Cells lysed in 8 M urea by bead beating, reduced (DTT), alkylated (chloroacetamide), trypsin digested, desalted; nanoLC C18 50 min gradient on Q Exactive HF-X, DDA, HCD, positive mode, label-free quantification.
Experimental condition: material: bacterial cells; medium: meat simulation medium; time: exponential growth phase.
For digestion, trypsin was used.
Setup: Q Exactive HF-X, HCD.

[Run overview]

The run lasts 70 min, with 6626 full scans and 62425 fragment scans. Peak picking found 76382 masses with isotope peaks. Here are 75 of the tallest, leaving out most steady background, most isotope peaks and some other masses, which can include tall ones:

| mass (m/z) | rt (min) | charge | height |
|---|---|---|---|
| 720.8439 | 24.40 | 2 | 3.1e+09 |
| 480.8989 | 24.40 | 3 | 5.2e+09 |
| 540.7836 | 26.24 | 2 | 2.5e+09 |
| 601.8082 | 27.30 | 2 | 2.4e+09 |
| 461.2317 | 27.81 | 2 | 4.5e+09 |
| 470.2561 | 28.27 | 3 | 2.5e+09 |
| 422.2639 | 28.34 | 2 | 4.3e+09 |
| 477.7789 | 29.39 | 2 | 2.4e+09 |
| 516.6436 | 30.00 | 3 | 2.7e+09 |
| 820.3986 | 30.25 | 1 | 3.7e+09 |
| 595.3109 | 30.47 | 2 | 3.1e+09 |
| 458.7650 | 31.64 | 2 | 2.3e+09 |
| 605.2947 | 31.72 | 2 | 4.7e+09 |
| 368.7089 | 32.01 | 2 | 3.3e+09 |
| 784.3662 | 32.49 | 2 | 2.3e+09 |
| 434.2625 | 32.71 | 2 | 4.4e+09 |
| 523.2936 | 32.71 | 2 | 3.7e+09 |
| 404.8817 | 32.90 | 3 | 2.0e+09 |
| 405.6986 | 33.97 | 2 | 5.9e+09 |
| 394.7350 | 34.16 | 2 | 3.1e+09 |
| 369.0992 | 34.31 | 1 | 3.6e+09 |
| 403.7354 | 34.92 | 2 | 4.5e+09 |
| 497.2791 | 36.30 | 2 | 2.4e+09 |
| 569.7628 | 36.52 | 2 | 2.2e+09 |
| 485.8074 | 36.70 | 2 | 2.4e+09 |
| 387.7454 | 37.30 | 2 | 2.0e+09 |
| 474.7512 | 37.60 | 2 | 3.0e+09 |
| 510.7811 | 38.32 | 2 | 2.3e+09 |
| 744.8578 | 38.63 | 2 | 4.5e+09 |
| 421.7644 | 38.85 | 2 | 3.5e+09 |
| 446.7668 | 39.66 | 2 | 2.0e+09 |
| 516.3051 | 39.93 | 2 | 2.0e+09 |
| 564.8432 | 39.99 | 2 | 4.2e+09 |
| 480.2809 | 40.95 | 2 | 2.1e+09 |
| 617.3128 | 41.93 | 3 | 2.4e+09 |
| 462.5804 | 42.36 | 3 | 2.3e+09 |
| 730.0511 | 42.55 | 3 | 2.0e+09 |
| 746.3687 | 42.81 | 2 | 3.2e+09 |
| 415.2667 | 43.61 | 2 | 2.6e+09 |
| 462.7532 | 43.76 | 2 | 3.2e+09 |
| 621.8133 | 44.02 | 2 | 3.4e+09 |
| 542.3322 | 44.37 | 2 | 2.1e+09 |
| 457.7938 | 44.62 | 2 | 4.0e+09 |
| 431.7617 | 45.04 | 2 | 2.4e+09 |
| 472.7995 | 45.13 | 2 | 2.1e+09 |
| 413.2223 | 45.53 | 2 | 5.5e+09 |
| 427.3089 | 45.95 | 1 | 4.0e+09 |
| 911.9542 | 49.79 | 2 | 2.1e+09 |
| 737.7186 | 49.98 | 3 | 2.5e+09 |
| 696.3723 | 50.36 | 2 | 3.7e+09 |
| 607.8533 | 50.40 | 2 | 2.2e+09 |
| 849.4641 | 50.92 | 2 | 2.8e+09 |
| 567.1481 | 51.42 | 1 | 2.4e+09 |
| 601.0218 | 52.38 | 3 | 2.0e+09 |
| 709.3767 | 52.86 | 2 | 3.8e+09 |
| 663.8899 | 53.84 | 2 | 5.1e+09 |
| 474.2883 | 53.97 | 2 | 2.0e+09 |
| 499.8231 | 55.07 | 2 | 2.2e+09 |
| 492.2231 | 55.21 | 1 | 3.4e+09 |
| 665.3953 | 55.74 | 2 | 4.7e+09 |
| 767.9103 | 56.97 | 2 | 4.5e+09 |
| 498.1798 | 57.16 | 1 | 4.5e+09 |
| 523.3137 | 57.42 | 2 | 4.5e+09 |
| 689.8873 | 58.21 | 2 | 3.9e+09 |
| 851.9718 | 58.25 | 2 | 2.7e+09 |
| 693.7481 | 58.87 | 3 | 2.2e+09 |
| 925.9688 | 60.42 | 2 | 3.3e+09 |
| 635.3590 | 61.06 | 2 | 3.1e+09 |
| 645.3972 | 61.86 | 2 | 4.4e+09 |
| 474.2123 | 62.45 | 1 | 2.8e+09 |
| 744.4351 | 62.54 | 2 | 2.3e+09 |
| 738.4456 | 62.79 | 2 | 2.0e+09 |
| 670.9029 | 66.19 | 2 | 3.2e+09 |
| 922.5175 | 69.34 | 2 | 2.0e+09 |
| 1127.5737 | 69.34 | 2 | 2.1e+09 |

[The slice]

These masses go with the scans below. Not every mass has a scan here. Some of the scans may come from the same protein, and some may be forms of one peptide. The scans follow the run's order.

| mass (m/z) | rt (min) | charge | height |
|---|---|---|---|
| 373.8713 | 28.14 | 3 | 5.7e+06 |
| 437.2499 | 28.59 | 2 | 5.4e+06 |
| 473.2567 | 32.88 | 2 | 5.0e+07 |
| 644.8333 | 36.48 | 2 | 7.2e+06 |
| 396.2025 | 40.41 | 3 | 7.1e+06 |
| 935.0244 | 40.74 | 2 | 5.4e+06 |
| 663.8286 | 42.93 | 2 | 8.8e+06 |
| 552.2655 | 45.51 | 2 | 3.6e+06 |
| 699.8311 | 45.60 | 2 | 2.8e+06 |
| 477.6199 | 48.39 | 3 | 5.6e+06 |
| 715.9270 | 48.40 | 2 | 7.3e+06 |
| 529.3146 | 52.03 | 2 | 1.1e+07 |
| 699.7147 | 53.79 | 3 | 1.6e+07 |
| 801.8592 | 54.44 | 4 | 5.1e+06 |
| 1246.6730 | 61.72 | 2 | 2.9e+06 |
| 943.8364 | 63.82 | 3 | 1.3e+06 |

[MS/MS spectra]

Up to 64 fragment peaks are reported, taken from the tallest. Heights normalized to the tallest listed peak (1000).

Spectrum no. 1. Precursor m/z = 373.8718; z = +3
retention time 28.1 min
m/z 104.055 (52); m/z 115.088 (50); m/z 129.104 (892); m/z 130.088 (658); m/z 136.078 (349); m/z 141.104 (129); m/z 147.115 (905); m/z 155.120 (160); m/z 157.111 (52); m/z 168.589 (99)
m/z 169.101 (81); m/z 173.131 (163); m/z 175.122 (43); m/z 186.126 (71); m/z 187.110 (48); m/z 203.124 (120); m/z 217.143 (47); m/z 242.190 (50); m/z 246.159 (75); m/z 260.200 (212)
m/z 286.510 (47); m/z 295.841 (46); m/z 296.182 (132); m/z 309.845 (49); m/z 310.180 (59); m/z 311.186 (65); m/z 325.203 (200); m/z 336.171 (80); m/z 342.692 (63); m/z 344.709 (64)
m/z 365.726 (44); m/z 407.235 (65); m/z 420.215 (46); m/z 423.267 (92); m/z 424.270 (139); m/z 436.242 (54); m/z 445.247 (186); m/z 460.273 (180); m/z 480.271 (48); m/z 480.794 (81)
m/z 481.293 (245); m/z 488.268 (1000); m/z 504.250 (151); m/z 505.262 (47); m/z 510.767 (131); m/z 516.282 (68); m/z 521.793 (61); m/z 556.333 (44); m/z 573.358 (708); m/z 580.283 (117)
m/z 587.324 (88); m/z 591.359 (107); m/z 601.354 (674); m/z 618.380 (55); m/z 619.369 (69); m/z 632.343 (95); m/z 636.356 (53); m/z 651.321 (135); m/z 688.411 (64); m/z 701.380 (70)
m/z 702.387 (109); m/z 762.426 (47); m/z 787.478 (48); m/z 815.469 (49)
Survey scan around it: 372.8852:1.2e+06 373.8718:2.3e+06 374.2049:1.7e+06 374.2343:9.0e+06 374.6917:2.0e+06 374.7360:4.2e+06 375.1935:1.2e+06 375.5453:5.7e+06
Assignment: VMGSLKEEAR
P(correct): 0.90
Identified fragments: 175.12: y1 +R, 246.16: y2 +A, 504.25: y4 +EE, 632.34: y5 +K, 445.25: y8²⁺ +GSL, 510.77: y9²⁺ +M, 157.11: y1-H2O, 436.24: y8-H2O²⁺, 203.12: a2, 104.06: immonium M

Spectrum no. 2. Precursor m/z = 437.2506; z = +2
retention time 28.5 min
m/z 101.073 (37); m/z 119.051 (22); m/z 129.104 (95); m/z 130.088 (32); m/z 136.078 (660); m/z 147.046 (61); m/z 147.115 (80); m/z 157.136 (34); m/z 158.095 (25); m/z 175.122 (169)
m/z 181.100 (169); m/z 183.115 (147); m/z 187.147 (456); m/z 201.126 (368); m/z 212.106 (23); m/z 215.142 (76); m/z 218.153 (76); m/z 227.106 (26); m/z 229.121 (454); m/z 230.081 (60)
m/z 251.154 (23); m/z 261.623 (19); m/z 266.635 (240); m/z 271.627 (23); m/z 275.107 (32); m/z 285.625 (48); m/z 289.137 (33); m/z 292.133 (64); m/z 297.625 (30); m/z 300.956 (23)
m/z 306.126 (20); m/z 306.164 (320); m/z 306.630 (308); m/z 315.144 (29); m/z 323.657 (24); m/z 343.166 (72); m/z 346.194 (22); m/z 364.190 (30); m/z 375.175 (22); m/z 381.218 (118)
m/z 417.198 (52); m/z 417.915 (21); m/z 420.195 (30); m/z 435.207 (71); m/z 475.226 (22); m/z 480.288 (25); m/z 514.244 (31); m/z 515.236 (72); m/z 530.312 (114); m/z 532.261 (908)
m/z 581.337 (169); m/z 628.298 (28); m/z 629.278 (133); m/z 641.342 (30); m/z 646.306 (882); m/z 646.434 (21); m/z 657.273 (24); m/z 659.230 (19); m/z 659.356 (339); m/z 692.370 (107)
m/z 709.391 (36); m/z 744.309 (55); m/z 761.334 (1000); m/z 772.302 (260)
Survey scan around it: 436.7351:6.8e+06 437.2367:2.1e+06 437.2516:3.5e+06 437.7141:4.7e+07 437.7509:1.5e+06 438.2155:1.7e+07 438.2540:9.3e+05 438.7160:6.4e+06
Assignment: unassigned

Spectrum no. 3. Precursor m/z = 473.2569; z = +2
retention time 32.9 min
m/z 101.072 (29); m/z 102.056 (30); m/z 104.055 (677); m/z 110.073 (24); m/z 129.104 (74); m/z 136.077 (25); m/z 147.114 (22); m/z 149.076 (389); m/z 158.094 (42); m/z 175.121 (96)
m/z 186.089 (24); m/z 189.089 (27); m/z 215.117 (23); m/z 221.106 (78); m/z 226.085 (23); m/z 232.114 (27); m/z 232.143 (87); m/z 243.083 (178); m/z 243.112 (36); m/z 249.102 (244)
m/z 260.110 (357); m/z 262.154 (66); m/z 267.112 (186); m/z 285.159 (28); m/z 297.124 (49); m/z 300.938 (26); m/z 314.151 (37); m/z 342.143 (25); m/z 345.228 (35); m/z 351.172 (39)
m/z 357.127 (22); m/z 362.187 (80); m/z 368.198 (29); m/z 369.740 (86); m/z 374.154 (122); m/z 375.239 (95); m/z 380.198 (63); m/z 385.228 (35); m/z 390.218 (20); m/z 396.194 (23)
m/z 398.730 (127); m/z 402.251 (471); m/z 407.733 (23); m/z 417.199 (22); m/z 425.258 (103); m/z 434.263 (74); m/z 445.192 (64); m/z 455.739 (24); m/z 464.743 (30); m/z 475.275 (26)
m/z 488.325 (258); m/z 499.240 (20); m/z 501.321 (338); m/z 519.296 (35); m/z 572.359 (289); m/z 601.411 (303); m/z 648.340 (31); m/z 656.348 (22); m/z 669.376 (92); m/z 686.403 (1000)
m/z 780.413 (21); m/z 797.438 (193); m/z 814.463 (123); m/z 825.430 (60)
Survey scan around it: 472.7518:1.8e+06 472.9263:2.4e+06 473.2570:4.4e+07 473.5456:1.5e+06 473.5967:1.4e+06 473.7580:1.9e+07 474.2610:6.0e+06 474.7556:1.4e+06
Assignment: MQNAVGLGR
P(correct): 0.99
Identified fragments: 175.12: y1 +R, 232.14: y2 +G, 345.23: y3 +L, 402.25: y4 +G, 501.32: y5 +V, 572.36: y6 +A, 686.40: y7 +N, 814.46: y8 +Q, 407.73: y8²⁺, 260.11: b2 +MQ, 374.15: b3 +N, 445.19: b4 +A, 158.09: y1-NH3, 215.12: y2-NH3, 385.23: y4-NH3, 669.38: y7-NH3, 797.44: y8-NH3, 243.08: b2-NH3, 357.13: b3-NH3, 232.11: a2, 417.20: a4, 464.74: p-NH3²⁺, 186.09: internal NA, 243.11: internal QN, 285.16: internal NAV, 314.15: internal QNA, 101.07: immonium Q, 104.06: immonium M

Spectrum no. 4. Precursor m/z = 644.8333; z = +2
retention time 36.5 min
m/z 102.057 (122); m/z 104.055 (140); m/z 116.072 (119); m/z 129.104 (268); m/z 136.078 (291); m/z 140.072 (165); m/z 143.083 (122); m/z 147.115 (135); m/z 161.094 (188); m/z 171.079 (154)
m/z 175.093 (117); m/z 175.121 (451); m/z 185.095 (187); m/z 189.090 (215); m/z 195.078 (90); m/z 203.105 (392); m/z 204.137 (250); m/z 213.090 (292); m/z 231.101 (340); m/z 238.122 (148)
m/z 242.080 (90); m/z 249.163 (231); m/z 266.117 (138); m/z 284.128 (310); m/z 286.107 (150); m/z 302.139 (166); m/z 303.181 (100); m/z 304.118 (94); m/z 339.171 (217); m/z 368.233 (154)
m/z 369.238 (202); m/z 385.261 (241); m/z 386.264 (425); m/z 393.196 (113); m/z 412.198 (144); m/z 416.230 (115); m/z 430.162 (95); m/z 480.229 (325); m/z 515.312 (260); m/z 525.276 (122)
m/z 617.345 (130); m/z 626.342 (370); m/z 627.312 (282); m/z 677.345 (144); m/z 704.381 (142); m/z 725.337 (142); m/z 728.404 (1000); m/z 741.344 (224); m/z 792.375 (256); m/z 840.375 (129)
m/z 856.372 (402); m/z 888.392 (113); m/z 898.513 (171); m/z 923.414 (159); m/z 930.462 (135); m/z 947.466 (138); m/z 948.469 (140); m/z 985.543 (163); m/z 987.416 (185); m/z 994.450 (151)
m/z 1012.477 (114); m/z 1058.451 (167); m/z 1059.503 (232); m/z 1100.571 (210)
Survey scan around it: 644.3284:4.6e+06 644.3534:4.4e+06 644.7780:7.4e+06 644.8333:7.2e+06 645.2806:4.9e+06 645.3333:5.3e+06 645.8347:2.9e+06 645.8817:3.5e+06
Assignment: STDSGLPNEAIGK
P(correct): 0.99
Identified fragments: 147.12: y1 +K, 204.14: y2 +G, 728.40: y7, 898.51: y9 +GL, 985.54: y10 +S, 1100.57: y11 +D, 189.09: b2 +ST, 304.12: b3 +D, 129.10: y1-H2O, 171.08: b2-H2O, 286.11: b3-H2O, 430.16: b5-H2O, 161.09: a2, 525.28: internal PNEAI, 102.06: immonium E

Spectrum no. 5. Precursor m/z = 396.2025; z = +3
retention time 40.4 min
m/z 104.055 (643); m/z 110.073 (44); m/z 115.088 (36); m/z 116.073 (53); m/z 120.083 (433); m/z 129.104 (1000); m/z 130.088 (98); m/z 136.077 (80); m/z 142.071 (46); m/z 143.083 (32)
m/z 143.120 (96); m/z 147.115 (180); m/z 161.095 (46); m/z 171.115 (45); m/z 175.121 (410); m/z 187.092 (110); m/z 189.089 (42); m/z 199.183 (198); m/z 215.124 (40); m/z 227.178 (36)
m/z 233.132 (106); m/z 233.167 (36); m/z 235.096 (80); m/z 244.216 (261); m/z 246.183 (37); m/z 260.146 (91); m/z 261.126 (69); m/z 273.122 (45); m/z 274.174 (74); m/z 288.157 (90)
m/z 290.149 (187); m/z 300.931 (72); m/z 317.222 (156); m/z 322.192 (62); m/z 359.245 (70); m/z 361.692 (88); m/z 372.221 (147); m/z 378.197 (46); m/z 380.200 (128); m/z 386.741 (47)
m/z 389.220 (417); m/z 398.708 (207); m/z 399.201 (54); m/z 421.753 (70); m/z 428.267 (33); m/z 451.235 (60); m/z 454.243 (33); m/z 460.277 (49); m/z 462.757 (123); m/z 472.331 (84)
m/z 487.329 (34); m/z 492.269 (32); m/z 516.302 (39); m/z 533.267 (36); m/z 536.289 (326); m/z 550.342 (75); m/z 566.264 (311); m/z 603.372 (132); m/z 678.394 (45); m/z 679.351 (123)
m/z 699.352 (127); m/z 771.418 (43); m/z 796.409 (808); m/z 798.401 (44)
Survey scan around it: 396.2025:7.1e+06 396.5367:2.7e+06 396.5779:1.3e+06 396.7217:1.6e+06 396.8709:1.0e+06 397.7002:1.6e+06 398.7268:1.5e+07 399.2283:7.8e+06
Assignment: MMKPYFVDR
P(correct): 0.99
Identified fragments: 175.12: y1 +R, 290.15: y2 +D, 389.22: y3 +V, 536.29: y4 +F, 699.35: y5 +Y, 796.41: y6 +P, 398.71: y6²⁺, 462.76: y7²⁺ +K, 273.12: y2-NH3, 454.24: y7-NH3²⁺, 187.09: b3-H2O²⁺, 235.10: a2, 233.13: internal PY-CO, 260.15: internal MK, 261.13: internal PY, 104.06: immonium M, 120.08: immonium F, 136.08: immonium Y

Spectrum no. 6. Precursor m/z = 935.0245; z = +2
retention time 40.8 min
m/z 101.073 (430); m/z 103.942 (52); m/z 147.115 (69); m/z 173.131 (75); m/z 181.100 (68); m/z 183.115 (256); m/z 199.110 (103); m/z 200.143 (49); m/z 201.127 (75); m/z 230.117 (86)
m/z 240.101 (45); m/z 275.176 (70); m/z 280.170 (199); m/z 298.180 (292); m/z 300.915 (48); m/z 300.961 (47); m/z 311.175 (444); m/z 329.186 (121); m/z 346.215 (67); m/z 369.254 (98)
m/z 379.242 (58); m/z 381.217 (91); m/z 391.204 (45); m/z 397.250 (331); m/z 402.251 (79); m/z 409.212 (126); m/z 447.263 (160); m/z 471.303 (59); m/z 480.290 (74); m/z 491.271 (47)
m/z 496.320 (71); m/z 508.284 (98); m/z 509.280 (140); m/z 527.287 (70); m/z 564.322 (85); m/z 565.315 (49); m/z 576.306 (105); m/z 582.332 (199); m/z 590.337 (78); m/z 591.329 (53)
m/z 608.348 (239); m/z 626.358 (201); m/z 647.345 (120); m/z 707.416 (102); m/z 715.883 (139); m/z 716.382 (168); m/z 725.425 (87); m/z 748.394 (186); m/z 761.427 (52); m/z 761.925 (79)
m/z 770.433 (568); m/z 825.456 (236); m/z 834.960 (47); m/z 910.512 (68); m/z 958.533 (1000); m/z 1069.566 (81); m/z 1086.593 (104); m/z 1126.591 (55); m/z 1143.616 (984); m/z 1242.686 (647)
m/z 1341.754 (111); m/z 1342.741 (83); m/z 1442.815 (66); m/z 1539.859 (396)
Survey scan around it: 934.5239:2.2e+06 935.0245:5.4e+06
Assignment: VTQPTVVGQPITAETAQK picked at isotope +1
P(correct): 0.99
Identified fragments: 147.12: y1 +K, 275.18: y2 +Q, 346.22: y3 +A, 447.26: y4 +T, 576.31: y5 +E, 647.35: y6 +A, 748.39: y7 +T, 958.53: y9 +PI, 1086.59: y10 +Q, 1143.62: y11 +G, 1242.69: y12 +V, 1341.75: y13 +V, 1442.82: y14 +T, 1539.86: y15 +P, 770.43: y15²⁺, 201.13: b2 +VT, 329.19: b3 +Q, 527.29: b5 +PT, 626.36: b6 +V, 725.43: b7 +V, 910.51: b9 +GQ, 1069.57: y10-NH3, 1126.59: y11-NH3, 761.43: y15-H2O²⁺, 761.93: y15-NH3²⁺, 825.46: y16-H2O²⁺, 183.12: b2-H2O, 311.18: b3-H2O, 409.21: b4-NH3, 509.28: b5-H2O, 608.35: b6-H2O, 707.42: b7-H2O, 173.13: a2, 181.10: internal PT-H2O, 199.11: internal PT, 230.12: internal TQ, 280.17: internal PTV-H2O, 298.18: internal PTV, 397.25: internal PTVV, 582.33: internal PTVVGQ, 101.07: immonium Q

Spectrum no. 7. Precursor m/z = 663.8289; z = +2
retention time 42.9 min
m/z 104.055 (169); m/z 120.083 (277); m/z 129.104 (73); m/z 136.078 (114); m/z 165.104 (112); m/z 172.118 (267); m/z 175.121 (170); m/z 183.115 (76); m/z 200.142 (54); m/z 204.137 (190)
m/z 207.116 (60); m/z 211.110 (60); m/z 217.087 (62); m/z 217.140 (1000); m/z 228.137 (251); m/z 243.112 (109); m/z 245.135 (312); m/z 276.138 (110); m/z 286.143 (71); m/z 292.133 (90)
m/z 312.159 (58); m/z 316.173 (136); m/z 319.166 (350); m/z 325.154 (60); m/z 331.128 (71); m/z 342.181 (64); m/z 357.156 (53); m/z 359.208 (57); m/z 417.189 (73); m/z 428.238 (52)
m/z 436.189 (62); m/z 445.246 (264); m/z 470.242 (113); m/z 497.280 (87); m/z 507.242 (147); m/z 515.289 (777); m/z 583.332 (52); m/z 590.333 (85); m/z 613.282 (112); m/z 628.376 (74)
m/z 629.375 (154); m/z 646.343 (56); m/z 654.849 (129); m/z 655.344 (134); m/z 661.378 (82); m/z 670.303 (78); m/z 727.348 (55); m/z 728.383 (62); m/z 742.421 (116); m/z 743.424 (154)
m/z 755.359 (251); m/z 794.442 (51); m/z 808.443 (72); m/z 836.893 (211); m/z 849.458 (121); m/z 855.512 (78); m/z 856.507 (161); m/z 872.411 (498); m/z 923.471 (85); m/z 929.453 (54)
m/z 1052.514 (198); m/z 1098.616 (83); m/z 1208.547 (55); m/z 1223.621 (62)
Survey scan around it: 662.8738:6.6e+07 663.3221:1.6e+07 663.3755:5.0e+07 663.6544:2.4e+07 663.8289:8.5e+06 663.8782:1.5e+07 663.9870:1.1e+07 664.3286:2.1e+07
Assignment: TDNFGYALPNSK
P(correct): 0.90
Identified fragments: 445.25: y4, 849.46: y8, 331.13: b3 +TDN, 1208.55: y11-NH3, 120.08: immonium F, 136.08: immonium Y

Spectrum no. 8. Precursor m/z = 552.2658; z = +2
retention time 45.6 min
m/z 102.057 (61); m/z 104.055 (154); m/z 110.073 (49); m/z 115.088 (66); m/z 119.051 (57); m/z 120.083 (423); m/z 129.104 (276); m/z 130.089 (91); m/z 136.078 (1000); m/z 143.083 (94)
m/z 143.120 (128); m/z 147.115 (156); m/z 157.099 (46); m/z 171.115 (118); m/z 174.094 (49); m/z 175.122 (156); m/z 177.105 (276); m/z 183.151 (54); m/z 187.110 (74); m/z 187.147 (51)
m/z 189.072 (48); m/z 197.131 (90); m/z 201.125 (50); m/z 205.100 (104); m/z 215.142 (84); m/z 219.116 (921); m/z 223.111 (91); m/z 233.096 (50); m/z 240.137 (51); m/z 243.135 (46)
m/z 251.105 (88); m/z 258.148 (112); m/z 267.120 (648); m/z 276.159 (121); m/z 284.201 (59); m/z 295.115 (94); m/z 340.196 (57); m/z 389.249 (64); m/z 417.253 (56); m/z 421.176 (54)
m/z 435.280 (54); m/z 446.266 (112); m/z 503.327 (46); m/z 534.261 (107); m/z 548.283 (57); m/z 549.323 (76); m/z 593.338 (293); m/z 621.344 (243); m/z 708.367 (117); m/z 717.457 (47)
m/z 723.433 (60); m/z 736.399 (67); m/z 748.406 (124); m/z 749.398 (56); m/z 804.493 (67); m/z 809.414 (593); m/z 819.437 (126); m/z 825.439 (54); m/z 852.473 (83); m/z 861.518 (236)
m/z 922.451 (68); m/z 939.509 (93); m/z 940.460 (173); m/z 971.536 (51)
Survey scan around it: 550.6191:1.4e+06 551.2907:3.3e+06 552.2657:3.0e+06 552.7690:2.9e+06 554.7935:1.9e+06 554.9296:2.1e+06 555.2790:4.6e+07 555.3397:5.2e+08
Assignment: YMTDFGLEK
P(correct): 0.99
Identified fragments: 147.12: y1 +K, 276.16: y2 +E, 389.25: y3 +L, 446.27: y4 +G, 593.34: y5 +F, 708.37: y6 +D, 809.41: y7 +T, 940.46: y8 +M, 295.12: b2 +YM, 129.10: y1-H2O, 130.09: y1-NH3, 258.15: y2-H2O, 922.45: y8-H2O, 267.12: a2, 143.12: internal GL-CO, 171.12: internal GL, 177.11: internal FG-CO, 205.10: internal FG, 215.14: internal LE-CO, 243.14: internal LE, 421.18: internal TDFG, 102.06: immonium E, 104.06: immonium M, 120.08: immonium F, 136.08: immonium Y

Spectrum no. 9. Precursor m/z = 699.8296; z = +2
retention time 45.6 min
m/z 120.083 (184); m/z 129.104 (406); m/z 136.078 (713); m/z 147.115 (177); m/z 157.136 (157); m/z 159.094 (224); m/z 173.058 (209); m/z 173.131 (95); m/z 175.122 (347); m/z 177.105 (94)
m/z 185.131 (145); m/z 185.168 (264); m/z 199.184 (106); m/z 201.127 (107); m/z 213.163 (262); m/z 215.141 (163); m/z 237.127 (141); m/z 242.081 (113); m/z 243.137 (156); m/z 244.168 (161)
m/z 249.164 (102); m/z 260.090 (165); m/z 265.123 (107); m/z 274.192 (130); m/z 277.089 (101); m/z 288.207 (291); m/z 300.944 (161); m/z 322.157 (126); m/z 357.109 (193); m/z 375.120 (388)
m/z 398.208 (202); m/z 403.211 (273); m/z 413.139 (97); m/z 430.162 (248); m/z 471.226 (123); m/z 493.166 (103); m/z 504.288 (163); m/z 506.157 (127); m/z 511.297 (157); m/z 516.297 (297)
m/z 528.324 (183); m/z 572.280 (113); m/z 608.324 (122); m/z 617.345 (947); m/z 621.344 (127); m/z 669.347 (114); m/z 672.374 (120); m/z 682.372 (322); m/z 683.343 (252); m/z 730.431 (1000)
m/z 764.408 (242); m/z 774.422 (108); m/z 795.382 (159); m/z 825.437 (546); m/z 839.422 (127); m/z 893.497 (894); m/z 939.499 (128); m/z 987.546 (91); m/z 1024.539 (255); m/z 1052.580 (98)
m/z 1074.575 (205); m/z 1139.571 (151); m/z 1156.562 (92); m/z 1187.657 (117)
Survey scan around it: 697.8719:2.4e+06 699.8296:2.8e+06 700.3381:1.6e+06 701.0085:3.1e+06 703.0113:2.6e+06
Assignment: DGSDMYLTLNNR
P(correct): 0.99
Identified fragments: 175.12: y1 +R, 403.21: y3 +NN, 516.30: y4 +L, 617.35: y5 +T, 730.43: y6 +L, 893.50: y7 +Y, 1024.54: y8 +M, 1139.57: y9 +D, 173.06: b2 +DG, 260.09: b3 +S, 375.12: b4 +D, 506.16: b5 +M, 242.08: b3-H2O, 357.11: b4-H2O, 215.14: internal LT, 136.08: immonium Y

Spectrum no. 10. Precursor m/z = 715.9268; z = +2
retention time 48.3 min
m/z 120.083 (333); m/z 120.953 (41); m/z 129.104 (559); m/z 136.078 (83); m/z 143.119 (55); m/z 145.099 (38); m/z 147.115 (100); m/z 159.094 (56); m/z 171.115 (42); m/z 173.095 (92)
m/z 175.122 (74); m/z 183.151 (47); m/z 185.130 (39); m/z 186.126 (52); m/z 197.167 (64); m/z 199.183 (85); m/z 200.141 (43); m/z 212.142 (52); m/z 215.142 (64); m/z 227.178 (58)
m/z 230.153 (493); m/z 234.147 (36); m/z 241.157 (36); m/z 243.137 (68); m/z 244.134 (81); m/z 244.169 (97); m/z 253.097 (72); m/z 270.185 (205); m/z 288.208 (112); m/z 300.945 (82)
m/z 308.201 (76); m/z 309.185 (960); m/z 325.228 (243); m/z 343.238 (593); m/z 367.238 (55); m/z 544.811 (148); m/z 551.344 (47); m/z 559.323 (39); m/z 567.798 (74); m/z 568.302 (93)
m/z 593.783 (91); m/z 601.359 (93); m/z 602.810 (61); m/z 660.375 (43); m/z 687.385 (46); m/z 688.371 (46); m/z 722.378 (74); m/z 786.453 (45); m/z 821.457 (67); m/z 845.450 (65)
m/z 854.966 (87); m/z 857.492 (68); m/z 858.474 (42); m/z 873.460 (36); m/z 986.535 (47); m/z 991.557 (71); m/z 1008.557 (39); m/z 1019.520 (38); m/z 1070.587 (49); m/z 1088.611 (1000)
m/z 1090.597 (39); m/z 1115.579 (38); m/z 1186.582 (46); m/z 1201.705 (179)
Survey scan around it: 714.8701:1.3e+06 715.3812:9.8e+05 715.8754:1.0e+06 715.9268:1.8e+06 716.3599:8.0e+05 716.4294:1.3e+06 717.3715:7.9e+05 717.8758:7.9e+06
Assignment: TKLPGLVFTETPK
P(correct): 0.99
Identified fragments: 147.12: y1 +K, 244.17: y2 +P, 722.38: y6, 821.46: y7 +V, 991.56: y9 +GL, 1088.61: y10 +P, 544.81: y10²⁺, 1201.71: y11 +L, 601.36: y11²⁺, 230.15: b2 +TK, 343.24: b3 +L, 129.10: y1-H2O, 212.14: b2-H2O, 325.23: b3-H2O, 143.12: internal GL-CO, 171.12: internal GL, 270.19: internal GLV, 367.24: internal PGLV, 120.08: immonium F

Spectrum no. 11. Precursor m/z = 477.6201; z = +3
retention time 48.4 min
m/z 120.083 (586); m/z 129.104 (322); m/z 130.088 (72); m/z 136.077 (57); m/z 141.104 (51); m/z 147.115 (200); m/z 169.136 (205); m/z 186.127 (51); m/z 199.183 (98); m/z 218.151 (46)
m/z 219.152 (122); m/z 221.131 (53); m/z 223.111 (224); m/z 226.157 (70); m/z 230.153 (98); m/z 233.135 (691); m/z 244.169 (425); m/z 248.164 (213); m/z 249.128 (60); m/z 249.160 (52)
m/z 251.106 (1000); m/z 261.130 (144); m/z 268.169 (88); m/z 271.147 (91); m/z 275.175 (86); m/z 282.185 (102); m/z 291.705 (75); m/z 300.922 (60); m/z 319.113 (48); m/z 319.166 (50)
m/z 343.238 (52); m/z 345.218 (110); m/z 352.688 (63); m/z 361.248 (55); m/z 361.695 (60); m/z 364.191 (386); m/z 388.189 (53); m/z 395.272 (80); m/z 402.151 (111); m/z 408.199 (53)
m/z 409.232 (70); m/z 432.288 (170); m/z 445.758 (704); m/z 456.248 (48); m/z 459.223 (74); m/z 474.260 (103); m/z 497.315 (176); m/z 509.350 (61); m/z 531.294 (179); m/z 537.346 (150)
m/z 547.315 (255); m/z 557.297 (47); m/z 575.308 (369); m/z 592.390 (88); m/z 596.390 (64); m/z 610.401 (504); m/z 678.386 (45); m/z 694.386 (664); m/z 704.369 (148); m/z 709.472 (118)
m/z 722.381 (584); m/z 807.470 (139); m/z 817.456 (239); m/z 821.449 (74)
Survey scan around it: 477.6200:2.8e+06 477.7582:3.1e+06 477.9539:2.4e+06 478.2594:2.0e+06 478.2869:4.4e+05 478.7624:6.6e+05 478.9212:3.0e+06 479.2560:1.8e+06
Same neutral mass as scan 10, at another charge and at about the same time. Recurring here: scan 10's b2, b3, y1, y2, y6 and y7.
Assignment: TKLPGLVFTETPK
P(correct): 0.99
Identified fragments: 147.12: y1 +K, 244.17: y2 +P, 345.22: y3 +T, 474.26: y4 +E, 575.31: y5 +T, 722.38: y6 +F, 361.70: y6²⁺, 821.45: y7 +V, 230.15: b2 +TK, 343.24: b3 +L, 497.32: b5 +PG, 249.16: b5²⁺, 610.40: b6 +L, 709.47: b7 +V, 129.10: y1-H2O, 130.09: y1-NH3, 226.16: y2-H2O, 456.25: y4-H2O, 557.30: y5-H2O, 704.37: y6-H2O, 352.69: y6-H2O²⁺, 592.39: b6-H2O, 268.17: internal LPG, 120.08: immonium F
Looks chimeric with: M[Oxidation]LFDALTK (2+, m/z 477.76): 248.16: y2, 261.13: b2, 361.25: y3, 408.20: b3, 432.29: y4, 547.32: y5, 694.39: y6, 807.47: y7

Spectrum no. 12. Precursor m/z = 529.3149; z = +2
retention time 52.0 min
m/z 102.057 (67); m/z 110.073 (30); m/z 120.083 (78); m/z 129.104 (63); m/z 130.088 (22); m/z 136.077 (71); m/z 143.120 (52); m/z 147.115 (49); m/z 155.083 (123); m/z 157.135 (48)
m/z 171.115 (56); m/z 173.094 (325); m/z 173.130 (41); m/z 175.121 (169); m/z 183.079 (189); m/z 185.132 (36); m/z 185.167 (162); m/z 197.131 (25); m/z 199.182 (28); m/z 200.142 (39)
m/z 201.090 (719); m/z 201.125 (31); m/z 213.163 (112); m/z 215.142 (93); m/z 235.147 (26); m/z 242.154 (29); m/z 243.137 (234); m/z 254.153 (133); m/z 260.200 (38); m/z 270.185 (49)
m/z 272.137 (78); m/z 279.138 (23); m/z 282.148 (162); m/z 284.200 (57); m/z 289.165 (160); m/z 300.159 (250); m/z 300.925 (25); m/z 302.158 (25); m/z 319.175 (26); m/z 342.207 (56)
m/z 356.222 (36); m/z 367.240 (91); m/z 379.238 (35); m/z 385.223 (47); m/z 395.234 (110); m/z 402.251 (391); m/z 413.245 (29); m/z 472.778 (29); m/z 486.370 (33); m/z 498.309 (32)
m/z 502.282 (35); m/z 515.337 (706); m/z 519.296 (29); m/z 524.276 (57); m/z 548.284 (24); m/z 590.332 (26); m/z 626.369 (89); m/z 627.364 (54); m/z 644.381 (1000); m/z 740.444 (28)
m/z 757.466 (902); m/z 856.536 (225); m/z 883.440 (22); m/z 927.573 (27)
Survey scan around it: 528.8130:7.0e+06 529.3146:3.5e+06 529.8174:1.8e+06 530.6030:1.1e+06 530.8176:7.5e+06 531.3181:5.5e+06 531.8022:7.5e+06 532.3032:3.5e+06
Assignment: EAVLEILNR picked at isotope +1
P(correct): 0.99
Identified fragments: 175.12: y1 +R, 289.17: y2 +N, 402.25: y3 +L, 515.34: y4 +I, 644.38: y5 +E, 757.47: y6 +L, 379.24: y6²⁺, 856.54: y7 +V, 927.57: y8 +A, 201.09: b2 +EA, 300.16: b3 +V, 413.25: b4 +L, 272.14: y2-NH3, 385.22: y3-NH3, 498.31: y4-NH3, 626.37: y5-H2O, 740.44: y6-NH3, 183.08: b2-H2O, 282.15: b3-H2O, 395.23: b4-H2O, 524.28: b5-H2O, 102.06: a1, 173.09: a2, 143.12: internal AV-CO, 171.12: internal AV, 185.17: internal VL-CO, 213.16: internal VL, 215.14: internal LE-CO, 243.14: internal LE, 284.20: internal AVL, 342.21: internal VLE, 356.22: internal LEI

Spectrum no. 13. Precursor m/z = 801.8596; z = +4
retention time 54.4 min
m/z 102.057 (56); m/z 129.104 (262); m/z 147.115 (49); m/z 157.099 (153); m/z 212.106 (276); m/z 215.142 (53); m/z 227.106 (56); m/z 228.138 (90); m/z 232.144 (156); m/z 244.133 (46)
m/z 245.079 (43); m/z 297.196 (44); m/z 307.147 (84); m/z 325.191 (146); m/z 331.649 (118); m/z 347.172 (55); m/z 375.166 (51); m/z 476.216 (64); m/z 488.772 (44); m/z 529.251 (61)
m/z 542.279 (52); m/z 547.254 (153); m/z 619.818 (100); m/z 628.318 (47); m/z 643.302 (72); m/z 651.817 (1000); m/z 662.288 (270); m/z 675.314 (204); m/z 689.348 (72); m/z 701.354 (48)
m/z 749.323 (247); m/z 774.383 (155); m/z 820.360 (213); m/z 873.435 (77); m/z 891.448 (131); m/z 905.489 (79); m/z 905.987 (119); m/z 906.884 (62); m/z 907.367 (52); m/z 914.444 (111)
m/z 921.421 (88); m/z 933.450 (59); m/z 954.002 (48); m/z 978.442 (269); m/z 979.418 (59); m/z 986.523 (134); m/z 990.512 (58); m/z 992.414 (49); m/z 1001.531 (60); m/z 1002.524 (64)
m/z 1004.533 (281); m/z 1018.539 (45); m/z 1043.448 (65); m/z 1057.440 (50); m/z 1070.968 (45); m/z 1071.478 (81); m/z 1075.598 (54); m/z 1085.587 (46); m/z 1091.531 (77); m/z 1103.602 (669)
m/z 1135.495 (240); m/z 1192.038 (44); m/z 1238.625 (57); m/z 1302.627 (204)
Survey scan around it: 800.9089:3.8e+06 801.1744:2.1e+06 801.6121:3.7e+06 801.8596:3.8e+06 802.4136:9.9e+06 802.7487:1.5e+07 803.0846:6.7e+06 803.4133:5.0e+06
Assignment: none found

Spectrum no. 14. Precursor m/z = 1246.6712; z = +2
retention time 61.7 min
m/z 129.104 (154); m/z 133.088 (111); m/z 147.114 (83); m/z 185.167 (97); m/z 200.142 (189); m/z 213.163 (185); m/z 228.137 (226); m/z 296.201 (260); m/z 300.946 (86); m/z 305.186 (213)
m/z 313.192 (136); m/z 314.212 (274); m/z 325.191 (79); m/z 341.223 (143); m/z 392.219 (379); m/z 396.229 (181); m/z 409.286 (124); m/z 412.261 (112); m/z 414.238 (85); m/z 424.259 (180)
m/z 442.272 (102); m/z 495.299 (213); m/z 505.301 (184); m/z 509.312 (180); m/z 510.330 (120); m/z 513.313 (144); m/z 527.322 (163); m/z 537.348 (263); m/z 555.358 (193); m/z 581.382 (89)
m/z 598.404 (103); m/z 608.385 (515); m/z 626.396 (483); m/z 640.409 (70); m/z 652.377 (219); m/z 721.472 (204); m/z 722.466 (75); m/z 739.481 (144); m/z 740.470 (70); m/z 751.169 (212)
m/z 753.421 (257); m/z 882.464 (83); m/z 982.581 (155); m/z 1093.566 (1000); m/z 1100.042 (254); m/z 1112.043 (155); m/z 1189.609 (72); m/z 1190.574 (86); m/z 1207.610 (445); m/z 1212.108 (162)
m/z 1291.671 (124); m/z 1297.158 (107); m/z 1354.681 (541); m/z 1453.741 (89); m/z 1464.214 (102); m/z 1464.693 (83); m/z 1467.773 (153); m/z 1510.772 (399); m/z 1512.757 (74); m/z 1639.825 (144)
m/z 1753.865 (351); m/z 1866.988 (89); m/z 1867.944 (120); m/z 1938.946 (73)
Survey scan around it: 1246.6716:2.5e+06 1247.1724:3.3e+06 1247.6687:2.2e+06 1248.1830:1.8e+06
Assignment: VLTLGAAINEGVFNPNETFLSGTK
P(correct): 0.99
Identified fragments: 147.11: y1 +K, 305.19: y3 +GT, 392.22: y4 +S, 505.30: y5 +L, 652.38: y6 +F, 753.42: y7 +T, 882.46: y8 +E, 1093.57: y10 +PN, 1207.61: y11 +N, 1354.68: y12 +F, 1453.74: y13 +V, 1510.77: y14 +G, 1639.83: y15 +E, 1753.87: y16 +N, 213.16: b2 +VL, 314.21: b3 +T, 555.36: b6 +LGA, 626.40: b7 +A, 739.48: b8 +I, 129.10: y1-H2O, 1189.61: y11-H2O, 1190.57: y11-NH3, 296.20: b3-H2O, 409.29: b4-H2O, 537.35: b6-H2O, 608.39: b7-H2O, 721.47: b8-H2O, 185.17: a2, 598.40: a7, 200.14: internal IN-CO, 228.14: internal IN, 313.19: internal LGAA

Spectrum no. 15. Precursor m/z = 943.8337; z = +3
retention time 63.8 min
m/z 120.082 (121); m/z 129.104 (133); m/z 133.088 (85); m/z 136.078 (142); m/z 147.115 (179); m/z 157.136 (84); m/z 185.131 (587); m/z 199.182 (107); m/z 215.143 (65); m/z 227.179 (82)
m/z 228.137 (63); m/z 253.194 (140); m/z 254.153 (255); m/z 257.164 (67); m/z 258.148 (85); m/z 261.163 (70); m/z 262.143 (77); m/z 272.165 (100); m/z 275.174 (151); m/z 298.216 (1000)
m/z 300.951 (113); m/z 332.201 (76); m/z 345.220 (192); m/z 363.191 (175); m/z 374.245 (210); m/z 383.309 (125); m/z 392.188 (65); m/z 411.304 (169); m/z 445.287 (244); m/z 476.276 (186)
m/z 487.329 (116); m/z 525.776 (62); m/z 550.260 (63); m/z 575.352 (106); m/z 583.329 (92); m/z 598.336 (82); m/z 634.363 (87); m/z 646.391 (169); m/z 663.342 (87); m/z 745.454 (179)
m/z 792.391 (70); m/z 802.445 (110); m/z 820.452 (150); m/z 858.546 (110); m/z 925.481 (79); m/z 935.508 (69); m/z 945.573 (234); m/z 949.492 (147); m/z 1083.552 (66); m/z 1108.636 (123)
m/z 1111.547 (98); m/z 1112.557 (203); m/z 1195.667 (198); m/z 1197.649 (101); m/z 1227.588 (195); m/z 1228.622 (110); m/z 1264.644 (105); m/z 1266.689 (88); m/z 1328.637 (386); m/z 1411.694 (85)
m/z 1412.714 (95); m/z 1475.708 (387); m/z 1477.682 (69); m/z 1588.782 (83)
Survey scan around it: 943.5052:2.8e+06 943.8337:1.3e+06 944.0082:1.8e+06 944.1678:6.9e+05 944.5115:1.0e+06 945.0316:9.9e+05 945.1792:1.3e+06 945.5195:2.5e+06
Assignment: GTIYDIDGKPIAMDAASYSLVAVLTDK picked at isotope +2
P(correct): 0.99
Identified fragments: 147.12: y1 +K, 262.14: y2 +D, 363.19: y3 +T, 476.28: y4 +L, 575.35: y5 +V, 646.39: y6 +A, 745.45: y7 +V, 858.55: y8 +L, 945.57: y9 +S, 1108.64: y10 +Y, 1195.67: y11 +S, 598.34: y11²⁺, 1266.69: y12 +A, 272.17: b3 +GTI, 550.26: b5 +YD, 663.34: b6 +I, 129.10: y1-H2O, 254.15: b3-H2O, 392.19: internal IYD, 136.08: immonium Y

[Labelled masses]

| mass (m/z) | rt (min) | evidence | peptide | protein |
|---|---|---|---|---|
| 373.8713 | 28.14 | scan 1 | VMGSLKEEAR | Penicillin-binding transpeptidase domain-containing protein (A0AAW9JX02) |
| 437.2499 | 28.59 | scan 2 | unknown | - |
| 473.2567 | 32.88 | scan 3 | MQNAVGLGR | trpS |
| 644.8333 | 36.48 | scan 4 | STDSGLPNEAIGK | Penicillin-binding transpeptidase domain-containing protein (A0AAW9JX02) |
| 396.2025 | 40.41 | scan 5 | MMKPYFVDR | Penicillin-binding transpeptidase domain-containing protein (A0AAW9JX02) |
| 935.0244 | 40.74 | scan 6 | VTQPTVVGQPITAETAQK picked at isotope +1 | Penicillin-binding transpeptidase domain-containing protein (A0AAW9JX02) |
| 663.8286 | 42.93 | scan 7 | TDNFGYALPNSK | Penicillin-binding transpeptidase domain-containing protein (A0AAW9JX02) |
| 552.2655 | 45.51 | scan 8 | YMTDFGLEK | Penicillin-binding transpeptidase domain-containing protein (A0AAW9JX02) |
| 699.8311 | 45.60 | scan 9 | DGSDMYLTLNNR | Penicillin-binding transpeptidase domain-containing protein (A0AAW9JX02) |
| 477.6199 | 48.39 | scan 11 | TKLPGLVFTETPK | Penicillin-binding transpeptidase domain-containing protein (A0AAW9JX02) |
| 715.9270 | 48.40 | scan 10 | TKLPGLVFTETPK | Penicillin-binding transpeptidase domain-containing protein (A0AAW9JX02) |
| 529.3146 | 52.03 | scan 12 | EAVLEILNR picked at isotope +1 | Penicillin-binding transpeptidase domain-containing protein (A0AAW9JX02) |
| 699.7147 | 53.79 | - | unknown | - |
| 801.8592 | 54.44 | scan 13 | unknown | - |
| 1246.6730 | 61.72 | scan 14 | VLTLGAAINEGVFNPNETFLSGTK | Penicillin-binding transpeptidase domain-containing protein (A0AAW9JX02) |
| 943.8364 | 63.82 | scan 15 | GTIYDIDGKPIAMDAASYSLVAVLTDK picked at isotope +2 | Penicillin-binding transpeptidase domain-containing protein (A0AAW9JX02) |

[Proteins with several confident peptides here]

- Scans 1, 4, 5, 6, 7, 8, 9, 10, 11, 12, 14 and 15: 11 peptides of Penicillin-binding transpeptidase domain-containing protein (RAK27_15890, A0AAW9JX02). These scans cover residues 66-92, 121-129, 160-172, 232-243, 251-262, 333-356, 404-425, 463-471, 482-499 and 620-629 of its 729 residues.